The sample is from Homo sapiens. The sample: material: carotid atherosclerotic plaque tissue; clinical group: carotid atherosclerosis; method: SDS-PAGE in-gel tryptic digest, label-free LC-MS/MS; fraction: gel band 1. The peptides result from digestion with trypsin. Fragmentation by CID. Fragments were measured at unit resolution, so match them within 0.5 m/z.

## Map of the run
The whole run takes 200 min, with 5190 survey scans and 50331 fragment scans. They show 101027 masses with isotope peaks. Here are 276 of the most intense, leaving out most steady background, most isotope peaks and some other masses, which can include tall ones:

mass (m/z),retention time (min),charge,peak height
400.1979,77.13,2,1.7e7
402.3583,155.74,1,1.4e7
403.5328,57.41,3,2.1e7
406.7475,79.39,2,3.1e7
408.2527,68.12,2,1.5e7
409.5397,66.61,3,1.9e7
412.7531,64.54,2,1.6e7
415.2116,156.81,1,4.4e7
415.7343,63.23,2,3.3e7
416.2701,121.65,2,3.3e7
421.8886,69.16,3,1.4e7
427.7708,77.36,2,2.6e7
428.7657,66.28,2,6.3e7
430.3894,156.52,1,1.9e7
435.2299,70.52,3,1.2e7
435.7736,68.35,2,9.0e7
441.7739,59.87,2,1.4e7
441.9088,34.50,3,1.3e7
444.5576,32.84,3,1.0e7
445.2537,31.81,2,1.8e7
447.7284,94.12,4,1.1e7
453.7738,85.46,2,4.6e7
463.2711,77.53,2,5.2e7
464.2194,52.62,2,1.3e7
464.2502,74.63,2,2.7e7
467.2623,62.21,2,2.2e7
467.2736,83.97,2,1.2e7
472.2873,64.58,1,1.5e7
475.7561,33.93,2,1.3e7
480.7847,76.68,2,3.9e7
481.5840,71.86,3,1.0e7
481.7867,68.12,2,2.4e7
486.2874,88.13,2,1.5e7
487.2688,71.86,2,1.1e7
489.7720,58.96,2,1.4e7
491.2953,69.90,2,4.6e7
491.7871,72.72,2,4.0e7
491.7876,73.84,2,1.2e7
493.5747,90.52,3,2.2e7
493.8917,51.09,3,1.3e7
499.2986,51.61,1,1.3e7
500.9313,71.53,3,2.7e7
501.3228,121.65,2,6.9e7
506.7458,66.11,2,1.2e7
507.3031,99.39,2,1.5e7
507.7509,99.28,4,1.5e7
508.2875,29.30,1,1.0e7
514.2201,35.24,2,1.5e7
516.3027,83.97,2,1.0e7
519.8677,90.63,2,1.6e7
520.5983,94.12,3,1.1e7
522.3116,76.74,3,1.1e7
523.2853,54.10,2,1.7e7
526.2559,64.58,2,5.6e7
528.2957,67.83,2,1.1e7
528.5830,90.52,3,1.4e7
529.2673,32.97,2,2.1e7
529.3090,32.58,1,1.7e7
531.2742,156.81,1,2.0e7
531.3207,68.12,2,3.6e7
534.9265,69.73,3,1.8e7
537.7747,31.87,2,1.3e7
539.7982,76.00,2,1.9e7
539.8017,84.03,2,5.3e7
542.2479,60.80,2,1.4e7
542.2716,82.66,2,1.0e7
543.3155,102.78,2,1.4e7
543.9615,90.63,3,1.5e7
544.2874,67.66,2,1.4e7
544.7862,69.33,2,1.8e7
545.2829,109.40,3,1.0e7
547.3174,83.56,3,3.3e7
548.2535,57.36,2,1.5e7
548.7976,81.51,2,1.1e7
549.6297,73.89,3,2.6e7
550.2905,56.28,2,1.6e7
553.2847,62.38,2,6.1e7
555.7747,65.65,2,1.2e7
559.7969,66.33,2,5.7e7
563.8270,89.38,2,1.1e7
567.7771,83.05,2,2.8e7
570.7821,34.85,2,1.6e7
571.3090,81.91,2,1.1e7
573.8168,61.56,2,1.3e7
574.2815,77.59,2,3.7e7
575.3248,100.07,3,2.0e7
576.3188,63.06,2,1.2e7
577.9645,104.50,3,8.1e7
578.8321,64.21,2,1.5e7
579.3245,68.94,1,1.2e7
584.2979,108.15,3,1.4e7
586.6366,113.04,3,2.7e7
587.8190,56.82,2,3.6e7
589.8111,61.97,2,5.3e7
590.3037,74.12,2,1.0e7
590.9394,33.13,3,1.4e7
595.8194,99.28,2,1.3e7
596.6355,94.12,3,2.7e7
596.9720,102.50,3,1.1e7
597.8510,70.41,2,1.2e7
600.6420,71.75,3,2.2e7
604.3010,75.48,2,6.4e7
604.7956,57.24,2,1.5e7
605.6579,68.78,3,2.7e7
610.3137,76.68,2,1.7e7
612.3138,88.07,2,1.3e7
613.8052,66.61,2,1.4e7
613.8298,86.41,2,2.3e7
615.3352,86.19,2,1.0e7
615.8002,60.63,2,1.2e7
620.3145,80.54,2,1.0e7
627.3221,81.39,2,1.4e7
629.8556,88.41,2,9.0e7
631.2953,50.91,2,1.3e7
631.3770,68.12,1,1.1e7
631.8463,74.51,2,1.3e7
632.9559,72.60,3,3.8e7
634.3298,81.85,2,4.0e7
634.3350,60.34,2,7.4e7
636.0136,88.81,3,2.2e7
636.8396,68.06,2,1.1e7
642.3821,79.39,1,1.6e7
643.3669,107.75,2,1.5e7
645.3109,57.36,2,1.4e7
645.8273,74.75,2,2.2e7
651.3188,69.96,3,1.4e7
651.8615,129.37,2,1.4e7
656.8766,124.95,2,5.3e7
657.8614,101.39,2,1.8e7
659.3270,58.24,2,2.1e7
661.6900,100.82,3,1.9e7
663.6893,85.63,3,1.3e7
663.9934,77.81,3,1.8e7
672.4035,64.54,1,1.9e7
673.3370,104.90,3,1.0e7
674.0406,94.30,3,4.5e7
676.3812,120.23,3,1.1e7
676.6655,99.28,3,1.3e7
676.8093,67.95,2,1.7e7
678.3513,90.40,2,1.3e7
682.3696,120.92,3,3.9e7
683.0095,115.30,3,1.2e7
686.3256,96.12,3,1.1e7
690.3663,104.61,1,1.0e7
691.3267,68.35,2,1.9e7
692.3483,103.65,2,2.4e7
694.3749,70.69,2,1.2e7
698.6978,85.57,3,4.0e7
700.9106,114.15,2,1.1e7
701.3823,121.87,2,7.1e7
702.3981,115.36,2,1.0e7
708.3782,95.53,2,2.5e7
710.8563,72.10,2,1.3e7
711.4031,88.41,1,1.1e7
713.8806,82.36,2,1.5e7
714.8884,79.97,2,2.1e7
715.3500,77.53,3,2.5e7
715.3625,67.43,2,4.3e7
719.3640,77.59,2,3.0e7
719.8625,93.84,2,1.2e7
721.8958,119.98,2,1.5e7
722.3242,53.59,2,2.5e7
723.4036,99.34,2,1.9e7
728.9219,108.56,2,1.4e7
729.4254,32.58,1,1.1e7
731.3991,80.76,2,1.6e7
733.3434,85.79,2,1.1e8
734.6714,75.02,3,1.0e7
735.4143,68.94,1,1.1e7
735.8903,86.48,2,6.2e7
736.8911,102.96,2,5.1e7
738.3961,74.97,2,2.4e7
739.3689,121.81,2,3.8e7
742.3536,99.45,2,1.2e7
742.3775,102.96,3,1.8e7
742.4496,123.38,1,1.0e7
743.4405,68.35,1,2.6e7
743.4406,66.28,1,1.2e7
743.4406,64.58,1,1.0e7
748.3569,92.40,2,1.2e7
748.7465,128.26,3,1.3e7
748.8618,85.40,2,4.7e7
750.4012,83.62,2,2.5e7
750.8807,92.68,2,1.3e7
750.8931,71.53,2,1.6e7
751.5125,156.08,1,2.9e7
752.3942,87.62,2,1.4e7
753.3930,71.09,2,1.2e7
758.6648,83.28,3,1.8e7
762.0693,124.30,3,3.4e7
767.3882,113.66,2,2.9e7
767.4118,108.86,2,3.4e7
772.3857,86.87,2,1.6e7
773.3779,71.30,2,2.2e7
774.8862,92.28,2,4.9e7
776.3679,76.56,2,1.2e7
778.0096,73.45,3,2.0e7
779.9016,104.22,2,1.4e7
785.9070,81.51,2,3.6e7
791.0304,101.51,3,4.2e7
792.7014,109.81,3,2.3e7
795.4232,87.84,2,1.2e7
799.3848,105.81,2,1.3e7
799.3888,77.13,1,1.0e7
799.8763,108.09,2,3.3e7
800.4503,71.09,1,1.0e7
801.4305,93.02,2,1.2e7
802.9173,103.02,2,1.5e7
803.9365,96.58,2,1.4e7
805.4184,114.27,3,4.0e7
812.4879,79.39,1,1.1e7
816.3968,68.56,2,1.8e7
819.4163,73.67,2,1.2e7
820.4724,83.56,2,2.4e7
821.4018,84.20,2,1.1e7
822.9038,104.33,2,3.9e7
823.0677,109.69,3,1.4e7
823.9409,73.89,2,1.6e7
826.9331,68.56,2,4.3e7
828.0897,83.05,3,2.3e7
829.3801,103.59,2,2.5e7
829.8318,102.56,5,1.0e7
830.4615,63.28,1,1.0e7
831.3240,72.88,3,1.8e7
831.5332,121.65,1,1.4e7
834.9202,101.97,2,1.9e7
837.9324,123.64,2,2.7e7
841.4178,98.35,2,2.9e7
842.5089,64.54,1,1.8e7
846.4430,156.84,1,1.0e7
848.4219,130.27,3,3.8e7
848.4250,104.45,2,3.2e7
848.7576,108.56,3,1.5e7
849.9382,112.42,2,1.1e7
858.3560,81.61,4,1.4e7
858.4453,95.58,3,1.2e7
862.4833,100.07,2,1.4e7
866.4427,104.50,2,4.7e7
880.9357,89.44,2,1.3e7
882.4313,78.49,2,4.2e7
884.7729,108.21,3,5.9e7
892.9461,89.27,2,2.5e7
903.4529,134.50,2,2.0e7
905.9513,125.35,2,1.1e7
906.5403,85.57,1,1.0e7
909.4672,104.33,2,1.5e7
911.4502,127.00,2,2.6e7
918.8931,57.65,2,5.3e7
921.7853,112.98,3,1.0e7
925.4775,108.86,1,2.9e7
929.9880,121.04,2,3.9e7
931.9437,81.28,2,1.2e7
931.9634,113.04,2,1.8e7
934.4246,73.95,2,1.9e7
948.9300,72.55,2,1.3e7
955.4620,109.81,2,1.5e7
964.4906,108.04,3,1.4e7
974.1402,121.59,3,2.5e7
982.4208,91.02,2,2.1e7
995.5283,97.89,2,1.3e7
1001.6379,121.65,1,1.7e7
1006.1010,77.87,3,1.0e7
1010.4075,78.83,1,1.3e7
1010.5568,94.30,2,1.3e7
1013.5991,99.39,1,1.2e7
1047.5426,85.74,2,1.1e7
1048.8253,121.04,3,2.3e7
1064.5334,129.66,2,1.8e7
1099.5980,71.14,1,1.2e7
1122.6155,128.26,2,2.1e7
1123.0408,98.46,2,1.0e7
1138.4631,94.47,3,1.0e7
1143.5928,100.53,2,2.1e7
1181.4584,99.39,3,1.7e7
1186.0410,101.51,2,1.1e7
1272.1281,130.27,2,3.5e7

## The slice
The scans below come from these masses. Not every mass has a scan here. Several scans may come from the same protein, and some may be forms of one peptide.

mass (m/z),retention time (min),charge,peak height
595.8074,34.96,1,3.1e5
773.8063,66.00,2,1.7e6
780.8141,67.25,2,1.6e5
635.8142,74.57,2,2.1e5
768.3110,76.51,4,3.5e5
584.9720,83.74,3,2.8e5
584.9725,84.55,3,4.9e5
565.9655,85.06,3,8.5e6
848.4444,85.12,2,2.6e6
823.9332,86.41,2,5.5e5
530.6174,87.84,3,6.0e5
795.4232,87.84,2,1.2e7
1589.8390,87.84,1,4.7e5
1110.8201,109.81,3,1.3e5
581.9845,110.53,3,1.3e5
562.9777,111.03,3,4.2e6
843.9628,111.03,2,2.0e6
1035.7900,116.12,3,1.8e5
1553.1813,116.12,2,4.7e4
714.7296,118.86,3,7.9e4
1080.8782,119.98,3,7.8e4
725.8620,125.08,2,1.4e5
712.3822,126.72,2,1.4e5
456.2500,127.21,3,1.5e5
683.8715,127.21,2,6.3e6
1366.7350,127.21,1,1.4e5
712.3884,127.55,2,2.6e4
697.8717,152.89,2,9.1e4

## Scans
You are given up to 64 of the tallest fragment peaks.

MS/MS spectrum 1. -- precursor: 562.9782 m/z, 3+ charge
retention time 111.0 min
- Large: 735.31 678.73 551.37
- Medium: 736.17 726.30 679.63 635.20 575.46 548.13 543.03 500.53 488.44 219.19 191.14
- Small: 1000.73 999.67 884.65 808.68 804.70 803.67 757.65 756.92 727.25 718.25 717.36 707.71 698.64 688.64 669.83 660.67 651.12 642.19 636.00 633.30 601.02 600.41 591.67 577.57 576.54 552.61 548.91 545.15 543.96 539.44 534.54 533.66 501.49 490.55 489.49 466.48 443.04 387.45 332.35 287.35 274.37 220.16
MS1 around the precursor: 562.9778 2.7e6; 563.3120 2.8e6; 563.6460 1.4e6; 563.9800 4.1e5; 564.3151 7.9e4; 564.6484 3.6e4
Peak assignments:
191.14: a2
219.19: b2
332.35: b3
387.45: y3
443.04: b8²⁺
488.44: y4
489.49: y4 iso1
500.53: b9²⁺
575.46: y5
576.54: y5 iso1
600.41: b11²⁺
635.20: y11²⁺
678.73: y12²⁺
698.64: b13-H2O²⁺
707.71: b13²⁺
726.30: y13-H2O²⁺
735.31: y13²⁺
803.67: y7
804.70: y7 iso1
999.67: b9
1000.73: b9 iso1
Match: AFLSSHLQDLSTIVR
Match probability: 0.99
Source protein: Collagen alpha-1(XV) chain (COL15A1, P39059)

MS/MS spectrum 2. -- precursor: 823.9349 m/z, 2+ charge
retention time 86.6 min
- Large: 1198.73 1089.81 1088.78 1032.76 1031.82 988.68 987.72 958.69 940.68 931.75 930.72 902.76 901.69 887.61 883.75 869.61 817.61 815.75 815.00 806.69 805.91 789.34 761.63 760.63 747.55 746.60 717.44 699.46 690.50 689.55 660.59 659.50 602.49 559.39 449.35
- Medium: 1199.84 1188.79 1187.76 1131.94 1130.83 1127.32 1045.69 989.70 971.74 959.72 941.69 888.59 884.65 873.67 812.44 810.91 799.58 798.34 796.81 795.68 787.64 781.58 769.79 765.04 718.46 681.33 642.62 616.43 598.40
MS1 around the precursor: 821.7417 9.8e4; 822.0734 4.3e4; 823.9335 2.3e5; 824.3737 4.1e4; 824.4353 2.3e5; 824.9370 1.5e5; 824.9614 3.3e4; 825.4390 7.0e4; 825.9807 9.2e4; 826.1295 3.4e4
Peak assignments: no ion series assigned
Match: unidentified

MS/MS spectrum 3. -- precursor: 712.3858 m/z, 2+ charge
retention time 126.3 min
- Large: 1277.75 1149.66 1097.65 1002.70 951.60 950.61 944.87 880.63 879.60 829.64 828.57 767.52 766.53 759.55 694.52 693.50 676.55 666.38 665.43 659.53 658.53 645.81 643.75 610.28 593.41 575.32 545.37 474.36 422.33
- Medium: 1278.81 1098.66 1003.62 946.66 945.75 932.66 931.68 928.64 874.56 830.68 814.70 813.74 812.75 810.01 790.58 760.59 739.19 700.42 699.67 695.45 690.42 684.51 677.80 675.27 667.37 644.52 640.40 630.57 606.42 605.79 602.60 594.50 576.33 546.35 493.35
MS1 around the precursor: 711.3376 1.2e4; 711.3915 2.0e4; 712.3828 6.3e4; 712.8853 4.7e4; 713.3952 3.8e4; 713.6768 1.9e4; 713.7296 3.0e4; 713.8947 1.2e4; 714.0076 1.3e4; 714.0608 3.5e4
Peak assignments:
422.33: y3
474.36: b5
493.35: y4
545.37: b6
546.35: b6 iso1
640.40: b7-H2O
658.53: b7
659.53: b7 iso1
665.43: y5
666.38: y5 iso1
759.55: b8
760.59: b8 iso1
766.53: y6
767.52: y6 iso1
879.60: y7
880.63: y7 iso1
931.68: b9
932.66: b9 iso1
950.61: y8
951.60: y8 iso1
1002.70: b10
1003.62: b10 iso1
1097.65: y9
1098.66: y9 iso1
1149.66: b11
1277.75: b12
1278.81: b12 iso1
Match: GGVLFAITD[+57.0215]AFQK
Match probability: 0.90
Source protein: Collagen alpha-1(XV) chain (COL15A1, P39059)

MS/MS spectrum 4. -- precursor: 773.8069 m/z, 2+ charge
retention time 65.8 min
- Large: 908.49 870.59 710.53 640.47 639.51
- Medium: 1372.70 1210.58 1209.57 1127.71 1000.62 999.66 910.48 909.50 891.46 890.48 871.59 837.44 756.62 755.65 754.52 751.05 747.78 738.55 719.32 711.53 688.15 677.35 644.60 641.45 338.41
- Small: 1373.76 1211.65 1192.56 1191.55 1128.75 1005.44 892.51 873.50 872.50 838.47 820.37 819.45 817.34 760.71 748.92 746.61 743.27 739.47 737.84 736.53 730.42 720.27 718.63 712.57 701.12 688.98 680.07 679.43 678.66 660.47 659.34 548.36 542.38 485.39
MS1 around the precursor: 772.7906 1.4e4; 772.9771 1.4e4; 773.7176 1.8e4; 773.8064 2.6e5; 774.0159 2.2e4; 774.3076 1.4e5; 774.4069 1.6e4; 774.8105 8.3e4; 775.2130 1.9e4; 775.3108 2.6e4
Peak assignments:
338.41: y2
485.39: y3
542.38: y4
548.36: b5
639.51: y5
640.47: y5 iso1
644.60: y10²⁺
659.34: b6-H2O
677.35: b6
688.15: y11²⁺
710.53: y6
711.53: y6 iso1
819.45: b7-H2O
837.44: b7
838.47: b7 iso1
870.59: y7
871.59: y7 iso1
890.48: b8-H2O
908.49: b8
909.50: b8 iso1
999.66: y8
1000.62: y8 iso1
1005.44: b9
1127.71: y9
1128.75: y9 iso1
1191.55: b11-H2O
1192.56: b11-NH3
1209.57: b11
1210.58: b11 iso1
1372.70: b12
1373.76: b12 iso1
Match: GDSC[+57.0215]QEC[+57.0215]APGFYR
Match probability: 0.99
Source protein: Laminin subunit alpha-5 (LAMA5, O15230)

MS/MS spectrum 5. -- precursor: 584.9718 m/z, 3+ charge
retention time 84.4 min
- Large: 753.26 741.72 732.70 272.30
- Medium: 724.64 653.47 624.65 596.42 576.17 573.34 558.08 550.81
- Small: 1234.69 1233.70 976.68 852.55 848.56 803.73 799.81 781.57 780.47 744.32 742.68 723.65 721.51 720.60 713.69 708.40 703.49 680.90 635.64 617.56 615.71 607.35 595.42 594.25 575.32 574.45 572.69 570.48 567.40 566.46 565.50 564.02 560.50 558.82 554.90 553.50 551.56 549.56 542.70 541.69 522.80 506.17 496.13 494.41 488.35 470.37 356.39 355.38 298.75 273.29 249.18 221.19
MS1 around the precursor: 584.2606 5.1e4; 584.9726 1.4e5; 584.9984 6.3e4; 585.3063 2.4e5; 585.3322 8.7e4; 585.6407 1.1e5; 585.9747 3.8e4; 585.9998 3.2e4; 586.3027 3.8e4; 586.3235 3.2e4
Peak assignments:
249.18: b2
272.30: y2
506.17: b5
560.50: y9²⁺
680.90: y11²⁺
724.64: y12²⁺
732.70: b13-H2O²⁺
741.72: b13²⁺
753.26: y13²⁺
976.68: b9
Match: FTGSLQQLTVHPD[+57.0215]PR
Match probability: 0.35
Other contenders: FTGSLQQLTVH[+57.0215]PDPR - 0.30
Positional isomers that this scan does not fully resolve.
Source protein: Collagen alpha-1(XV) chain (COL15A1, P39059), if the peptide is right

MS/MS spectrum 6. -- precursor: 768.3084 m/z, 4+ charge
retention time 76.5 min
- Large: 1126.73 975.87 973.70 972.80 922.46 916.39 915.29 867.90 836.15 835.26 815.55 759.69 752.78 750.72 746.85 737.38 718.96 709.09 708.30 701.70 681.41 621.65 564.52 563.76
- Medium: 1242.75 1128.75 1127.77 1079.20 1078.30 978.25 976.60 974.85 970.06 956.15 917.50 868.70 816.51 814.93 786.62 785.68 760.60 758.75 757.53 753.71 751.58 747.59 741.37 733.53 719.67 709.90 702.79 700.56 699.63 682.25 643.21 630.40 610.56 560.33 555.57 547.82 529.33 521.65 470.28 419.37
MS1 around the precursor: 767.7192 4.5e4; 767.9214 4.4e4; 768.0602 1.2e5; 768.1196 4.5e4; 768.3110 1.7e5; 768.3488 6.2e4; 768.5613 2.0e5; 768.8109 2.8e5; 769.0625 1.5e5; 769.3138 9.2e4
Peak assignments:
470.28: y3
621.65: y10²⁺
630.40: y4
643.21: b17-H2O³⁺
701.70: y11²⁺
709.09: b12²⁺
757.53: b13²⁺
815.55: y6
816.51: y6 iso1
835.26: b15²⁺
867.90: b23³⁺
916.39: y7
917.50: y7 iso1
922.46: b24³⁺
972.80: b17²⁺
975.87: b25³⁺
978.25: y18²⁺
1078.30: b19²⁺
1126.73: y9
1127.77: y9 iso1
Match: C[+57.0215]R[+0.9840]PC[+57.0215]DC[+57.0215]HEAGTAPGVC[+57.0215]DPLTGQC[+57.0215]YC[+57.0215]K
Match probability: 0.30
Other contenders: C[+57.0215]RPC[+57.0215]DC[+57.0215]HEAGTAPGVC[+57.0215]DPLTGQC[+57.0215]YC[+57.0215]K with an M+1 precursor - 0.10
Source protein: Laminin subunit alpha-5 (LAMA5, O15230), if the peptide is right

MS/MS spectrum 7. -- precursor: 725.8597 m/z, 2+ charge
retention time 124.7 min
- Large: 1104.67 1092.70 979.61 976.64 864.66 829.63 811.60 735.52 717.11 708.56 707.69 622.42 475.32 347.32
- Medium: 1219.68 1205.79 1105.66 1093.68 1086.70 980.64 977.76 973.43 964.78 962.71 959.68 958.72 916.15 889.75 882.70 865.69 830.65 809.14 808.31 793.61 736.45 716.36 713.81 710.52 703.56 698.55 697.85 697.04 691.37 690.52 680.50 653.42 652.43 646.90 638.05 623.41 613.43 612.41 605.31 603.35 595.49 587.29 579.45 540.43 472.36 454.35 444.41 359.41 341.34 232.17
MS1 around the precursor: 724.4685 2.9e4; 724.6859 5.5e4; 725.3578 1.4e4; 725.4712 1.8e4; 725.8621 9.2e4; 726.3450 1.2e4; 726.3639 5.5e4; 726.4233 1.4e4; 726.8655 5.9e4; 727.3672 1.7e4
Peak assignments: no ion series assigned
Match: unidentified

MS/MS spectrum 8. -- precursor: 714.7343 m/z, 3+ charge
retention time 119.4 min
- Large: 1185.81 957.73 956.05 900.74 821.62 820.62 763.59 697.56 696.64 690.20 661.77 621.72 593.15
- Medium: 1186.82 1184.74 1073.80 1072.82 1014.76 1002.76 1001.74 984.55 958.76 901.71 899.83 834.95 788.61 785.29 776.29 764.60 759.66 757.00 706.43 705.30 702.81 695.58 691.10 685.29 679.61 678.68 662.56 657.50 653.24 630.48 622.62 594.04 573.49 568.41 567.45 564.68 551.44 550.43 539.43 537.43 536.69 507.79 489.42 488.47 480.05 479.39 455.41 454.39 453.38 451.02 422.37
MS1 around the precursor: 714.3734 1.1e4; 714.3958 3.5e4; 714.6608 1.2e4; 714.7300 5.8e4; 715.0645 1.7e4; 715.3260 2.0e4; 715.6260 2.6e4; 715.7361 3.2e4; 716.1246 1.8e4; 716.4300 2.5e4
Peak assignments: no ion series assigned
Match: unassigned

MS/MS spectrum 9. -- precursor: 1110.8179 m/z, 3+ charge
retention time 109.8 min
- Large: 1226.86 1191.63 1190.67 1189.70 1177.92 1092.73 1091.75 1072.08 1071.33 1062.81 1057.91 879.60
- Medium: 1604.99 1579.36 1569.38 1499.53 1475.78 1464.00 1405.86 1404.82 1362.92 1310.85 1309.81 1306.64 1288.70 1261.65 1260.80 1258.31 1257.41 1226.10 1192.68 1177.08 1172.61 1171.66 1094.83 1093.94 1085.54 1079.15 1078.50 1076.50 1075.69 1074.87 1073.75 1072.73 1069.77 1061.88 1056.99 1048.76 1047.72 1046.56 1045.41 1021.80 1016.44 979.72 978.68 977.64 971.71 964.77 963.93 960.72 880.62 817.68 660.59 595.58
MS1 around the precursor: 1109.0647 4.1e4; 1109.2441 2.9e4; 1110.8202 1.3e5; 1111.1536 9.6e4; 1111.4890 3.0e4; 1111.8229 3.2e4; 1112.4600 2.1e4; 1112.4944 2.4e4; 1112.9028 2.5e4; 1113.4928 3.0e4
Peak assignments: no ion series assigned
Match: unidentified

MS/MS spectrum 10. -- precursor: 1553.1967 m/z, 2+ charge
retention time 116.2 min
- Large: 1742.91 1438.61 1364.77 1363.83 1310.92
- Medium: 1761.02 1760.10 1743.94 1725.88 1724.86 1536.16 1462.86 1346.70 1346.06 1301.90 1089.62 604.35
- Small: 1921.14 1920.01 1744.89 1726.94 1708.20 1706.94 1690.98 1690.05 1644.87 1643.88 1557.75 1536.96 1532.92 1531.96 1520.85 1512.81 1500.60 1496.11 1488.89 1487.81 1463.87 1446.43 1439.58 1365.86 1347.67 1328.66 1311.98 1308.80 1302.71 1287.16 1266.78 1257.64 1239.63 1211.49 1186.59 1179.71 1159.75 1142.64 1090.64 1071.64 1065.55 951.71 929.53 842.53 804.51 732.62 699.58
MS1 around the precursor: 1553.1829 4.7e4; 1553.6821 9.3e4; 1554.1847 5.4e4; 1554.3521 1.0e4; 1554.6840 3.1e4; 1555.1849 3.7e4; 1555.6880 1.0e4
Peak assignments:
604.35: y5
804.51: y7
842.53: b8
929.53: b9
1071.64: b10-H2O
1089.62: b10
1090.64: b10 iso1
1179.71: y10
1186.59: b11
1266.78: y11
1301.90: y23-H2O²⁺
1310.92: y23²⁺
1328.66: b12-H2O
1346.70: b12
1347.67: b12 iso1
1363.83: y12
1364.77: y12 iso1
1438.61: y26²⁺
1462.86: y13
1463.87: y13 iso1
1496.11: y27²⁺
1531.96: y14-H2O
1532.92: y14-NH3
1643.88: b15
1644.87: b15 iso1
1724.86: b16-H2O
1725.88: b16-H2O iso1
1742.91: b16
1743.94: b16 iso1
1760.10: y16
1761.02: y16 iso1
1920.01: y17
1921.14: y17 iso1
Match: DDPSAPC[+57.0215]VSC[+57.0215]PC[+57.0215]PLSVPSNNFAEGC[+57.0215]VLR
Match probability: 0.90
Source protein: Laminin subunit alpha-5 (LAMA5, O15230)

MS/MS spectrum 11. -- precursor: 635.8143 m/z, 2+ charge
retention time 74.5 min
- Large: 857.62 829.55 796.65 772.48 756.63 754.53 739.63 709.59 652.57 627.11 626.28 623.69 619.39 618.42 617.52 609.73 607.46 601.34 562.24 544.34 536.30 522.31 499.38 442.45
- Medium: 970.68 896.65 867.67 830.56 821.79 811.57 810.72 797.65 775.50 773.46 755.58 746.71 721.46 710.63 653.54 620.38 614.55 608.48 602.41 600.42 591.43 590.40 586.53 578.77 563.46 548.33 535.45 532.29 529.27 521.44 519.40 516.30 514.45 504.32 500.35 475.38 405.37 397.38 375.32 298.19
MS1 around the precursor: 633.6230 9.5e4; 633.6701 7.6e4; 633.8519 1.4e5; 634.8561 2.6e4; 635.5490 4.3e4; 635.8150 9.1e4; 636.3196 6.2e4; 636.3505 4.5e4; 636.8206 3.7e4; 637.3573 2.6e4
Peak assignments:
442.45: y4
504.32: a5
532.29: b5
601.34: b6-H2O
607.46: y11²⁺
627.11: parent-H2O²⁺
652.57: y6
653.54: y6 iso1
739.63: y7
810.72: y8
829.55: b8
830.56: b8 iso1
970.68: y9
Match: GGE[+57.0215]C[+57.0215]ASPLPGLR
Match probability: 0.70
Source protein: Latent-transforming growth factor beta-binding protein 4 (LTBP4, Q8N2S1), if the peptide is right

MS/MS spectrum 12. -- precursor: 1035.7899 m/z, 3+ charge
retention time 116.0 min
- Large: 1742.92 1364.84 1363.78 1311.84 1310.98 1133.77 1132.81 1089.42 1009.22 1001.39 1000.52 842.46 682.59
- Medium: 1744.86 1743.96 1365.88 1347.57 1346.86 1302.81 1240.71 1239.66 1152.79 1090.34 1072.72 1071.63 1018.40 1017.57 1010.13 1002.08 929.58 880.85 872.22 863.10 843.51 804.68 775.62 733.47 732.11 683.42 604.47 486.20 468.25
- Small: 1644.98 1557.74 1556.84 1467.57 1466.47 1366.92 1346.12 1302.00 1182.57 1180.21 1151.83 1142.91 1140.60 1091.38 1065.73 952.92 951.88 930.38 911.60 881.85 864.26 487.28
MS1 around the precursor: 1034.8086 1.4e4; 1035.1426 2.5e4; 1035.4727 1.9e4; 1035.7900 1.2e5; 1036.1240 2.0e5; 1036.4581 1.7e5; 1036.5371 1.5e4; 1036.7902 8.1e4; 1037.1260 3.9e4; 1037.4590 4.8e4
The same neutral mass as scan 10, at another charge and at about the same time. Recurring here: that scan's b8, b9, b16, y5, y7, y12 and y23²⁺.
Peak assignments:
468.25: b5-H2O
486.20: b5
487.28: b5 iso1
604.47: y5
682.59: y12²⁺
732.11: y13²⁺
733.47: y6
775.62: y14²⁺
804.68: y7
842.46: b8
843.51: b8 iso1
863.10: b16-H2O²⁺
880.85: y16²⁺
929.58: b9
930.38: b9 iso1
1009.22: y18²⁺
1065.73: y9
1071.63: b10-H2O
1089.42: b10 or y19²⁺
1132.81: y20²⁺
1151.83: b21²⁺
1310.98: y23²⁺
1346.12: y24²⁺
1363.78: y12
1364.84: y12 iso1
1466.47: b27²⁺
1556.84: b14
1557.74: b14 iso1
1644.98: y15-H2O
1742.92: b16
1743.96: b16 iso1
Match: DDPSAPC[+57.0215]VSC[+57.0215]PC[+57.0215]PLSVPSNNFAEGC[+57.0215]VLR
Match probability: 0.90
Source protein: Laminin subunit alpha-5 (LAMA5, O15230)

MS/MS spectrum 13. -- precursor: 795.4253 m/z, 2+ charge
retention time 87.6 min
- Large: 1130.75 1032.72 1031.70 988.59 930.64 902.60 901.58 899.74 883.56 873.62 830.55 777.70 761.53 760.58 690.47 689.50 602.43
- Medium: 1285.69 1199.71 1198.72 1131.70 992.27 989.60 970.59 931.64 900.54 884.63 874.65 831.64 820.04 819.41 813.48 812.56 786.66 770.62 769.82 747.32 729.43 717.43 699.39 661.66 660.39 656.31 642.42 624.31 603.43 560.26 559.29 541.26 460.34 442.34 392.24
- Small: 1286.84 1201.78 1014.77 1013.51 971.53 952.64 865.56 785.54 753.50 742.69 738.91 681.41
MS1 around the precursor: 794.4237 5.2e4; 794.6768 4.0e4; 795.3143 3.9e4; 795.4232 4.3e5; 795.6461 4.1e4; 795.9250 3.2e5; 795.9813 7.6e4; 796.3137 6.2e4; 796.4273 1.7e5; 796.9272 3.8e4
Peak assignments:
392.24: y4
442.34: b5-H2O
460.34: b5
559.29: b6
560.26: b6 iso1
602.43: y6
603.43: y6 iso1
642.42: b7-H2O
660.39: b7
689.50: y7
690.47: y7 iso1
699.39: b8-H2O
717.43: b8
760.58: y8
761.53: y8 iso1
786.66: parent-H2O²⁺
812.56: b9-H2O
813.48: b9-H2O iso1
830.55: b9
831.64: b9 iso1
873.62: y9
874.65: y9 iso1
883.56: b10-H2O
884.63: b10-H2O iso1
901.58: b10
902.60: b10 iso1
930.64: y10
931.64: y10 iso1
970.59: b11-H2O
971.53: b11-H2O iso1
988.59: b11
989.60: b11 iso1
1031.70: y11
1032.72: y11 iso1
1130.75: y12
1131.70: y12 iso1
1198.72: b13
1199.71: b13 iso1
1201.78: y13
1285.69: b14
1286.84: b14 iso1
Match: TADTAVTGLASPLSTGK
Match probability: 0.99
Source protein: Collagen alpha-1(XV) chain (COL15A1, P39059)

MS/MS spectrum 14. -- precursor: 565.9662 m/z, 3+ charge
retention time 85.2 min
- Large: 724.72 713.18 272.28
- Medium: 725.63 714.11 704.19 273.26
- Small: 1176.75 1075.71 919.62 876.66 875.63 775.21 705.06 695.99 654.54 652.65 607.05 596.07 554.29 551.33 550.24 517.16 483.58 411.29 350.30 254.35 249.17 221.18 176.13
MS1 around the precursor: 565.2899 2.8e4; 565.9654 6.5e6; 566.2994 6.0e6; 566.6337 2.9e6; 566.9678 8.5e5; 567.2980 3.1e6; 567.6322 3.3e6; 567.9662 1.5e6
Peak assignments:
221.18: a2
249.17: b2
272.28: y2
596.07: y10²⁺
607.05: b11²⁺
704.19: b13-H2O²⁺
713.18: b13²⁺
724.72: y13²⁺
775.21: y14²⁺
875.63: b8
876.66: b8 iso1
1075.71: b10
Match: FTGSLQQLTVHPDPR
Match probability: 0.99
Source protein: Collagen alpha-1(XV) chain (COL15A1, P39059)

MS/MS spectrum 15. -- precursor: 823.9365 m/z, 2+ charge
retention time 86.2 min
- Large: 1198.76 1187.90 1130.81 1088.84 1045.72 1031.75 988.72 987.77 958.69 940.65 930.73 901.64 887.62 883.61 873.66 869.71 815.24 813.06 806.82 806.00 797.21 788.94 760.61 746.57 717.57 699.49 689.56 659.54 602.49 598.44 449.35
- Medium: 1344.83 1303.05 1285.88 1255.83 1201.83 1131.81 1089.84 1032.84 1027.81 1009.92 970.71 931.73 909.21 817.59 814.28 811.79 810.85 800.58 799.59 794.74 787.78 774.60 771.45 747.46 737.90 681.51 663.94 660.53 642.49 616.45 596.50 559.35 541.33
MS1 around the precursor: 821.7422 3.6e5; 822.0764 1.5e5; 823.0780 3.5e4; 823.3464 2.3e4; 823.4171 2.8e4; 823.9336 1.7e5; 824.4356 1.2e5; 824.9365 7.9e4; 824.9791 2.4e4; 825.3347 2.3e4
Against scan 13, this peptide measures about 57.02 Da heavier. Shared peaks include scan 13's y6, y7, y8, y9, y10, y11, y12 and y13. Moved by the same mass: that scan's b6 to 616.45, b7 to 717.57, b8 to 774.60, b9 to 887.62, b10 to 958.69.
Peak assignments:
598.44: b6-H2O
602.49: y6
616.45: b6
689.56: y7
699.49: b7-H2O
717.57: b7
760.61: y8
774.60: b8
815.24: parent-H2O²⁺
873.66: y9
887.62: b9
930.73: y10
931.73: y10 iso1
940.65: b10-H2O
958.69: b10
1031.75: y11
1032.84: y11 iso1
1045.72: b11
1130.81: y12
1131.81: y12 iso1
1201.83: y13
1255.83: b13
1285.88: y14-NH3
Match: TAD[+57.0215]TAVTGLASPLSTGK
Match probability: 0.75
Other contenders: [+57.0215]-TADTAVTGLASPLSTGK - 0.05
Positional isomers that this scan does not fully resolve.
Source protein: Collagen alpha-1(XV) chain (COL15A1, P39059), if the peptide is right

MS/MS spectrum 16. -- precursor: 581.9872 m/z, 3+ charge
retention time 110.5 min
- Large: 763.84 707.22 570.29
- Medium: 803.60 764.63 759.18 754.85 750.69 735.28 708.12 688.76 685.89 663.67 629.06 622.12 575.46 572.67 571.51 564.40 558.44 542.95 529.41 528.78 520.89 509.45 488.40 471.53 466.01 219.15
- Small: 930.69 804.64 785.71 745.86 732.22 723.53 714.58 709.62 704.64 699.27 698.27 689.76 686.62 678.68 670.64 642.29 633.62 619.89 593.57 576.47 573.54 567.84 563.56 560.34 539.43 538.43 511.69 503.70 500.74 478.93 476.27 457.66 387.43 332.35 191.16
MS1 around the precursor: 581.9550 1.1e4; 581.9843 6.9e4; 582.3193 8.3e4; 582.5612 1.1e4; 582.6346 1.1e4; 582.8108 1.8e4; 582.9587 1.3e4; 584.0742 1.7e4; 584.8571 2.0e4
Against scan 1, the neutral mass is about 57.03 Da heavier. Shared peaks include scan 1's b2, b3, y3, y4, y5 and y7. Moved by the same mass, divided by the ion's charge: that scan's b9²⁺ to 528.78, y12²⁺ to 707.22, y13²⁺ to 763.84.
Peak assignments:
191.16: a2
219.15: b2
332.35: b3
387.43: y3
488.40: y4
509.45: y13³⁺
528.78: b9²⁺
575.46: y5
576.47: y5 iso1
707.22: y12²⁺
754.85: y13-H2O²⁺ or y13-NH3²⁺
763.84: y13²⁺
803.60: y7
804.64: y7 iso1
Match: AFLSSH[+57.0215]LQDLSTIVR
Match probability: 0.65
Source protein: Collagen alpha-1(XV) chain (COL15A1, P39059), if the peptide is right

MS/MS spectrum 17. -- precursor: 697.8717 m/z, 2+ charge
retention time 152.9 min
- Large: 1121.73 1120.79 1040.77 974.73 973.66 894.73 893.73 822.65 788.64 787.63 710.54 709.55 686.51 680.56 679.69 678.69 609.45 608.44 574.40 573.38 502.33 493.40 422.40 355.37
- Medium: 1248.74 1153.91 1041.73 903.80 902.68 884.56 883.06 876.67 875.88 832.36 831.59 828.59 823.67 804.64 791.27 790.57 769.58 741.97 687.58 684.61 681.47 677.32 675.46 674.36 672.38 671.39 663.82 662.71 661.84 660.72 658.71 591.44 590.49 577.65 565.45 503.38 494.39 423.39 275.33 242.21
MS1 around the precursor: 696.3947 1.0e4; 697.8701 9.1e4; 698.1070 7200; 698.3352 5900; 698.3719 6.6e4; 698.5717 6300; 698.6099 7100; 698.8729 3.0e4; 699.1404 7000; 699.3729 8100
Compared with scan 3, the neutral mass is about 29.03 Da lighter. Shared peaks include that scan's y3 and y4. Moved by the same mass: that scan's b9 to 902.68, b10 to 973.66, b11 to 1120.79, b12 to 1248.74.
Peak assignments:
242.21: b3
275.33: y2
355.37: b4
422.40: y3
423.39: y3 iso1
493.40: y4
494.39: y4 iso1
502.33: b5
503.38: b5 iso1
573.38: b6
574.40: b6 iso1
577.65: y10²⁺
590.49: y5-H2O
591.44: y5-NH3
608.44: y5
609.45: y5 iso1
686.51: b7
687.58: b7 iso1
709.55: y6
710.54: y6 iso1
769.58: b8-H2O
787.63: b8
788.64: b8 iso1
804.64: y7-H2O
822.65: y7
823.67: y7 iso1
876.67: y8-NH3
884.56: b9-H2O
893.73: y8
894.73: y8 iso1
902.68: b9
903.80: b9 iso1
973.66: b10
974.73: b10 iso1
1040.77: y9
1041.73: y9 iso1
1120.79: b11
1121.73: b11 iso1
1153.91: y10
1248.74: b12
Match: [+27.9949]-GGVLFAITDAFQK
Match probability: 0.90
Source protein: Collagen alpha-1(XV) chain (COL15A1, P39059)

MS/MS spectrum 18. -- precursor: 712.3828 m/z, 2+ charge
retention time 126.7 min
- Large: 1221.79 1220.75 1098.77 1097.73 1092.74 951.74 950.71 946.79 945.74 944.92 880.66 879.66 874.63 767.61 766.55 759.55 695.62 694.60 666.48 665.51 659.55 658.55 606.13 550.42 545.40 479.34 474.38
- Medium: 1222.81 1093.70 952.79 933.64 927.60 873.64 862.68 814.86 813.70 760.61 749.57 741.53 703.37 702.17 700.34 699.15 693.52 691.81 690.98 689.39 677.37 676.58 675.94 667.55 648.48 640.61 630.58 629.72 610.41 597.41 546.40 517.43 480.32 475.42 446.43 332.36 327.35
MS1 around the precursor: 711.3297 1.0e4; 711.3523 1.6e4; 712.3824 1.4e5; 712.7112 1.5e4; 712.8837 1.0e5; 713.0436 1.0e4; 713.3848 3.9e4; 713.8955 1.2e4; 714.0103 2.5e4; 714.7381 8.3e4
Peak assignments: no ion series assigned
Match: unassigned

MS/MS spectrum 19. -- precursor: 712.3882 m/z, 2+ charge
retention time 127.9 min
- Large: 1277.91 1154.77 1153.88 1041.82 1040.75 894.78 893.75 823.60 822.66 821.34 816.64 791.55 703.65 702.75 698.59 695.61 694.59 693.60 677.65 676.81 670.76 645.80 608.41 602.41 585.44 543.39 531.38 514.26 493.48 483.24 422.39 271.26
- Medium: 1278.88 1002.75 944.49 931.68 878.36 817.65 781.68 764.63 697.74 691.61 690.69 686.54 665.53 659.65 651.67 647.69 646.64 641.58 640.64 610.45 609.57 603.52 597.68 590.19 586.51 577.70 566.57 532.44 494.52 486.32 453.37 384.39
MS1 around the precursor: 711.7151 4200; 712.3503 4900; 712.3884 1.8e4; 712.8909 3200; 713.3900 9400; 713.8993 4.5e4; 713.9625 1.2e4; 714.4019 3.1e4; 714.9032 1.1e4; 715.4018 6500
Peak assignments:
271.26: b3
384.39: b4
422.39: y3
493.48: y4
494.52: y4 iso1
531.38: b5
577.70: y10²⁺
602.41: b6
603.52: b6 iso1
608.41: y5
609.57: y5 iso1
703.65: parent-H2O²⁺
816.64: b8
817.65: b8 iso1
822.66: y7
823.60: y7 iso1
893.75: y8
894.78: y8 iso1
931.68: b9
1002.75: b10
1040.75: y9
1041.82: y9 iso1
1153.88: y10
1154.77: y10 iso1
1277.91: b12
1278.88: b12 iso1
Match: [+57.0215]-GGVLFAITDAFQK
Match probability: 0.30
Source protein: Collagen alpha-1(XV) chain (COL15A1, P39059), if the peptide is right

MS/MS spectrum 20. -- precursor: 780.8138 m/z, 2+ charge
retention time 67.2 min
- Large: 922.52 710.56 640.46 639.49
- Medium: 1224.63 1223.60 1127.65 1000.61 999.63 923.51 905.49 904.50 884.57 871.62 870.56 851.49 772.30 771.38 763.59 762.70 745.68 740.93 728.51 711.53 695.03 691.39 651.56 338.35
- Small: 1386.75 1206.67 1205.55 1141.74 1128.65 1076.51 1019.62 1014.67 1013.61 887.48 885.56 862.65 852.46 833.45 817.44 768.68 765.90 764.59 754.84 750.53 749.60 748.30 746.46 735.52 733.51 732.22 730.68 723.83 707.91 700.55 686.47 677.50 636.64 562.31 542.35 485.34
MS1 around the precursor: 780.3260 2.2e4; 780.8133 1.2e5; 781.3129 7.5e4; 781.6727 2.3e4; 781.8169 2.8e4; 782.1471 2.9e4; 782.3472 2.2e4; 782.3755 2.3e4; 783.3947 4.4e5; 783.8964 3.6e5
Compared with scan 4, this peptide measures about 14.01 Da heavier. The peaks in common include scan 4's y2, y3, y4, y5, y6, y7, y8 and y9. Moved by the same mass: scan 4's b5 to 562.31, b6 to 691.39, b7 to 851.49, b8 to 922.52, b9 to 1019.62.
Peak assignments:
338.35: y2
485.34: y3
542.35: y4
562.31: b5
639.49: y5
640.46: y5 iso1
651.56: y10²⁺
691.39: b6
695.03: y11²⁺
710.56: y6
711.53: y6 iso1
772.30: parent-H2O²⁺
833.45: b7-H2O
851.49: b7
852.46: b7 iso1
870.56: y7
871.62: y7 iso1
904.50: b8-H2O
922.52: b8
923.51: b8 iso1
999.63: y8
1000.61: y8 iso1
1019.62: b9
1076.51: b10
1127.65: y9
1128.65: y9 iso1
1205.55: b11-H2O
1223.60: b11
1224.63: b11 iso1
1386.75: b12
Match: GDSC[+71.0371]QEC[+57.0215]APGFYR
Match probability: 0.90
Source protein: Laminin subunit alpha-5 (LAMA5, O15230)

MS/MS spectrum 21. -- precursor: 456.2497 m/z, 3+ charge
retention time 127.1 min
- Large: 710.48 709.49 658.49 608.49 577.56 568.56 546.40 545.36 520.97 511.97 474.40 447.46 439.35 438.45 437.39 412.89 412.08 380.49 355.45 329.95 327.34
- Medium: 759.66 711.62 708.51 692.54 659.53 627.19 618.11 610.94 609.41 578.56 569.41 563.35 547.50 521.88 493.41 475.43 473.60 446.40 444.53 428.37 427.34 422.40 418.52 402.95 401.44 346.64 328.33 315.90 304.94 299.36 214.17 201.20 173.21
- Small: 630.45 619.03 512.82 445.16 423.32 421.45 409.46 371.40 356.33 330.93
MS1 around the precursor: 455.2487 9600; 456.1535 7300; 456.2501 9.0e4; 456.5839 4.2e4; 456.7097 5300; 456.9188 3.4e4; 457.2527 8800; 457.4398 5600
Relative to scan 3, the neutral mass is about 57.03 Da lighter. Recurring here: scan 3's b5, b6, b7, b8, y3 and y4. Moved by the same mass: scan 3's y5 to 608.49, y6 to 709.49.
Peak assignments:
214.17: b3
299.36: a4
304.94: y5²⁺
327.34: b4
329.95: b7²⁺
355.45: y6²⁺
380.49: b8²⁺
402.95: y7-H2O²⁺
412.08: y7²⁺
422.40: y3
423.32: y3 iso1
446.40: a5
447.46: y8²⁺
473.60: b10²⁺
474.40: b5
493.41: y4
520.97: y9²⁺
545.36: b6
546.40: b6 iso1
577.56: y10²⁺
608.49: y5
609.41: y5 iso1
610.94: b12²⁺
618.11: y11-H2O²⁺
627.19: y11²⁺
658.49: b7
659.53: b7 iso1
709.49: y6
710.48: y6 iso1
759.66: b8
Match: GGVLFAITDAFQK
Match probability: 0.99
Source protein: Collagen alpha-1(XV) chain (COL15A1, P39059)

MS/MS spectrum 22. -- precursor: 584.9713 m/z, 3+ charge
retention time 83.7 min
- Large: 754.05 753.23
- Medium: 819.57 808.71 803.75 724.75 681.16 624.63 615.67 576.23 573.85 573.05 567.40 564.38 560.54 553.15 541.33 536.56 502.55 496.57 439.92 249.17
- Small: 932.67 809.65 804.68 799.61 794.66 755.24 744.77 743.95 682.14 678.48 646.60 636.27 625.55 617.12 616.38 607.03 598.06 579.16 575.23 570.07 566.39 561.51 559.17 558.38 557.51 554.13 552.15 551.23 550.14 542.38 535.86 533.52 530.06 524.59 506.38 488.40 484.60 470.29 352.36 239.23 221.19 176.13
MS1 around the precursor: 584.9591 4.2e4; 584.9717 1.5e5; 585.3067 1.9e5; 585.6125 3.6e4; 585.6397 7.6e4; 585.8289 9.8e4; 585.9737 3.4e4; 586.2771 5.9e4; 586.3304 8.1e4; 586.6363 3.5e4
Compared with scan 14, the neutral mass is about 57.02 Da heavier. Recurring here: that scan's b2. Shifted by that mass, divided by the ion's charge: scan 14's y10²⁺ to 624.63, y13²⁺ to 753.23, y14²⁺ to 803.75.
Peak assignments:
221.19: a2
249.17: b2
439.92: y7²⁺
496.57: y8²⁺
541.33: y4
542.38: y4 iso1
560.54: y9²⁺
624.63: y10²⁺
681.16: y11²⁺
724.75: y12²⁺
753.23: y13²⁺
803.75: y14²⁺
Match: FTGSLQQLTVHPD[+57.0215]PR
Match probability: 0.65
Other contenders: FTGSLQQLTVH[+57.0215]PDPR - 0.05
Positional isomers that this scan does not fully resolve.
Source protein: Collagen alpha-1(XV) chain (COL15A1, P39059), if the peptide is right

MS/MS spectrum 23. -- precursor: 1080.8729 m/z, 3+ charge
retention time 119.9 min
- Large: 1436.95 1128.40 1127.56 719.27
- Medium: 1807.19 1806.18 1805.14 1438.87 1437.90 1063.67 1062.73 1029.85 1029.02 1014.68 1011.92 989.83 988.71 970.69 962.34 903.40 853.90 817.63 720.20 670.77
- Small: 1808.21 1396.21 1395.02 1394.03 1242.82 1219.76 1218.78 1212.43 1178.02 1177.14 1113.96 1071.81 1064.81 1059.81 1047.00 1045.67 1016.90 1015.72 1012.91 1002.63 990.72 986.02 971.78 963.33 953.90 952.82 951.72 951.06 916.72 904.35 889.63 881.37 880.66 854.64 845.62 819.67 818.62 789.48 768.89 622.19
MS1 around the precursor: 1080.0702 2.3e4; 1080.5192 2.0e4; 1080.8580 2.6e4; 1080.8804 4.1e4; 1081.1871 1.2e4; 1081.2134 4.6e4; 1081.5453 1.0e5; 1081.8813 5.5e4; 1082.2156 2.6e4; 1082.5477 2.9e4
Peak assignments:
622.19: y11²⁺
670.77: y12²⁺
719.27: y13²⁺
889.63: b10
951.72: b19²⁺
970.69: b11-H2O
971.78: b11-H2O iso1
988.71: b11
989.83: b11 iso1
1014.68: y9-NH3
1015.72: y9-NH3 iso1
1127.56: y20²⁺
1212.43: y22²⁺
1242.82: y11
1436.95: y13
1437.90: y13 iso1
1805.14: b18
1806.18: b18 iso1
Match: VLSSSGSEAAVPSVC[+71.0371]FLVPPPNQEAQEAVTR
Match probability: 0.35
Source protein: Plectin (PLEC, Q15149), if the peptide is right

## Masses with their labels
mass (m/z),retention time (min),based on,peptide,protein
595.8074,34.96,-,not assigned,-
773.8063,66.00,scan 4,GDSC[+57.0215]QEC[+57.0215]APGFYR,LAMA5
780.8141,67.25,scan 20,GDSC[+71.0371]QEC[+57.0215]APGFYR,LAMA5
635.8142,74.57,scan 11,GGE[+57.0215]C[+57.0215]ASPLPGLR (uncertain),"LTBP4, if the peptide is right"
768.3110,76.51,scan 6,C[+57.0215]R[+0.9840]PC[+57.0215]DC[+57.0215]HEAGTAPGVC[+57.0215]DPLTGQC[+57.0215]YC[+57.0215]K (only a guess),"LAMA5, if the peptide is right"
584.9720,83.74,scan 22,FTGSLQQLTVHPD[+57.0215]PR (uncertain),"COL15A1, if the peptide is right"
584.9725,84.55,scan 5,FTGSLQQLTVHPD[+57.0215]PR (only a guess),"COL15A1, if the peptide is right"
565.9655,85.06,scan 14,FTGSLQQLTVHPDPR,COL15A1
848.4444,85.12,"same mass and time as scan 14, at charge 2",FTGSLQQLTVHPDPR,COL15A1
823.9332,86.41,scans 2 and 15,TAD[+57.0215]TAVTGLASPLSTGK (uncertain),"COL15A1, if the peptide is right"
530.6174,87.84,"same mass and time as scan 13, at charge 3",TADTAVTGLASPLSTGK,COL15A1
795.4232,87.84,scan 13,TADTAVTGLASPLSTGK,COL15A1
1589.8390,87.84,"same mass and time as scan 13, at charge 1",TADTAVTGLASPLSTGK,COL15A1
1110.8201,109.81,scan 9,not assigned,-
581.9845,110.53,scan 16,AFLSSH[+57.0215]LQDLSTIVR (uncertain),"COL15A1, if the peptide is right"
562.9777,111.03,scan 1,AFLSSHLQDLSTIVR,COL15A1
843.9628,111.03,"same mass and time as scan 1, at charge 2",AFLSSHLQDLSTIVR,COL15A1
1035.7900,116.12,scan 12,DDPSAPC[+57.0215]VSC[+57.0215]PC[+57.0215]PLSVPSNNFAEGC[+57.0215]VLR,LAMA5
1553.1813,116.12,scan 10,DDPSAPC[+57.0215]VSC[+57.0215]PC[+57.0215]PLSVPSNNFAEGC[+57.0215]VLR,LAMA5
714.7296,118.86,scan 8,not assigned,-
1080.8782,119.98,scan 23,VLSSSGSEAAVPSVC[+71.0371]FLVPPPNQEAQEAVTR (only a guess),"PLEC, if the peptide is right"
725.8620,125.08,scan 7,not assigned,-
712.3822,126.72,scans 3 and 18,GGVLFAITD[+57.0215]AFQK,COL15A1
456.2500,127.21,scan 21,GGVLFAITDAFQK,COL15A1
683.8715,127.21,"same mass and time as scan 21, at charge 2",GGVLFAITDAFQK,COL15A1
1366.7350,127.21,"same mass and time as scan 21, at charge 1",GGVLFAITDAFQK,COL15A1
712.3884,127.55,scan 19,[+57.0215]-GGVLFAITDAFQK (only a guess),"COL15A1, if the peptide is right"
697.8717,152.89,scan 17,[+27.9949]-GGVLFAITDAFQK,COL15A1

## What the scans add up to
- Scans 1, 3, 13, 14, 17 and 21: 4 peptides of Collagen alpha-1(XV) chain (COL15A1, P39059). These scans cover residues 104-116, 215-229, 1252-1266 and 1344-1360 of its 1388 residues. Scans 5, 15, 16, 19 and 22 may belong here too.
- Scans 4, 10, 12 and 20: 2 peptides of Laminin subunit alpha-5 (LAMA5, O15230). These scans cover residues 1839-1851 and 1904-1931 of its 3695 residues. Scan 6 may belong here too.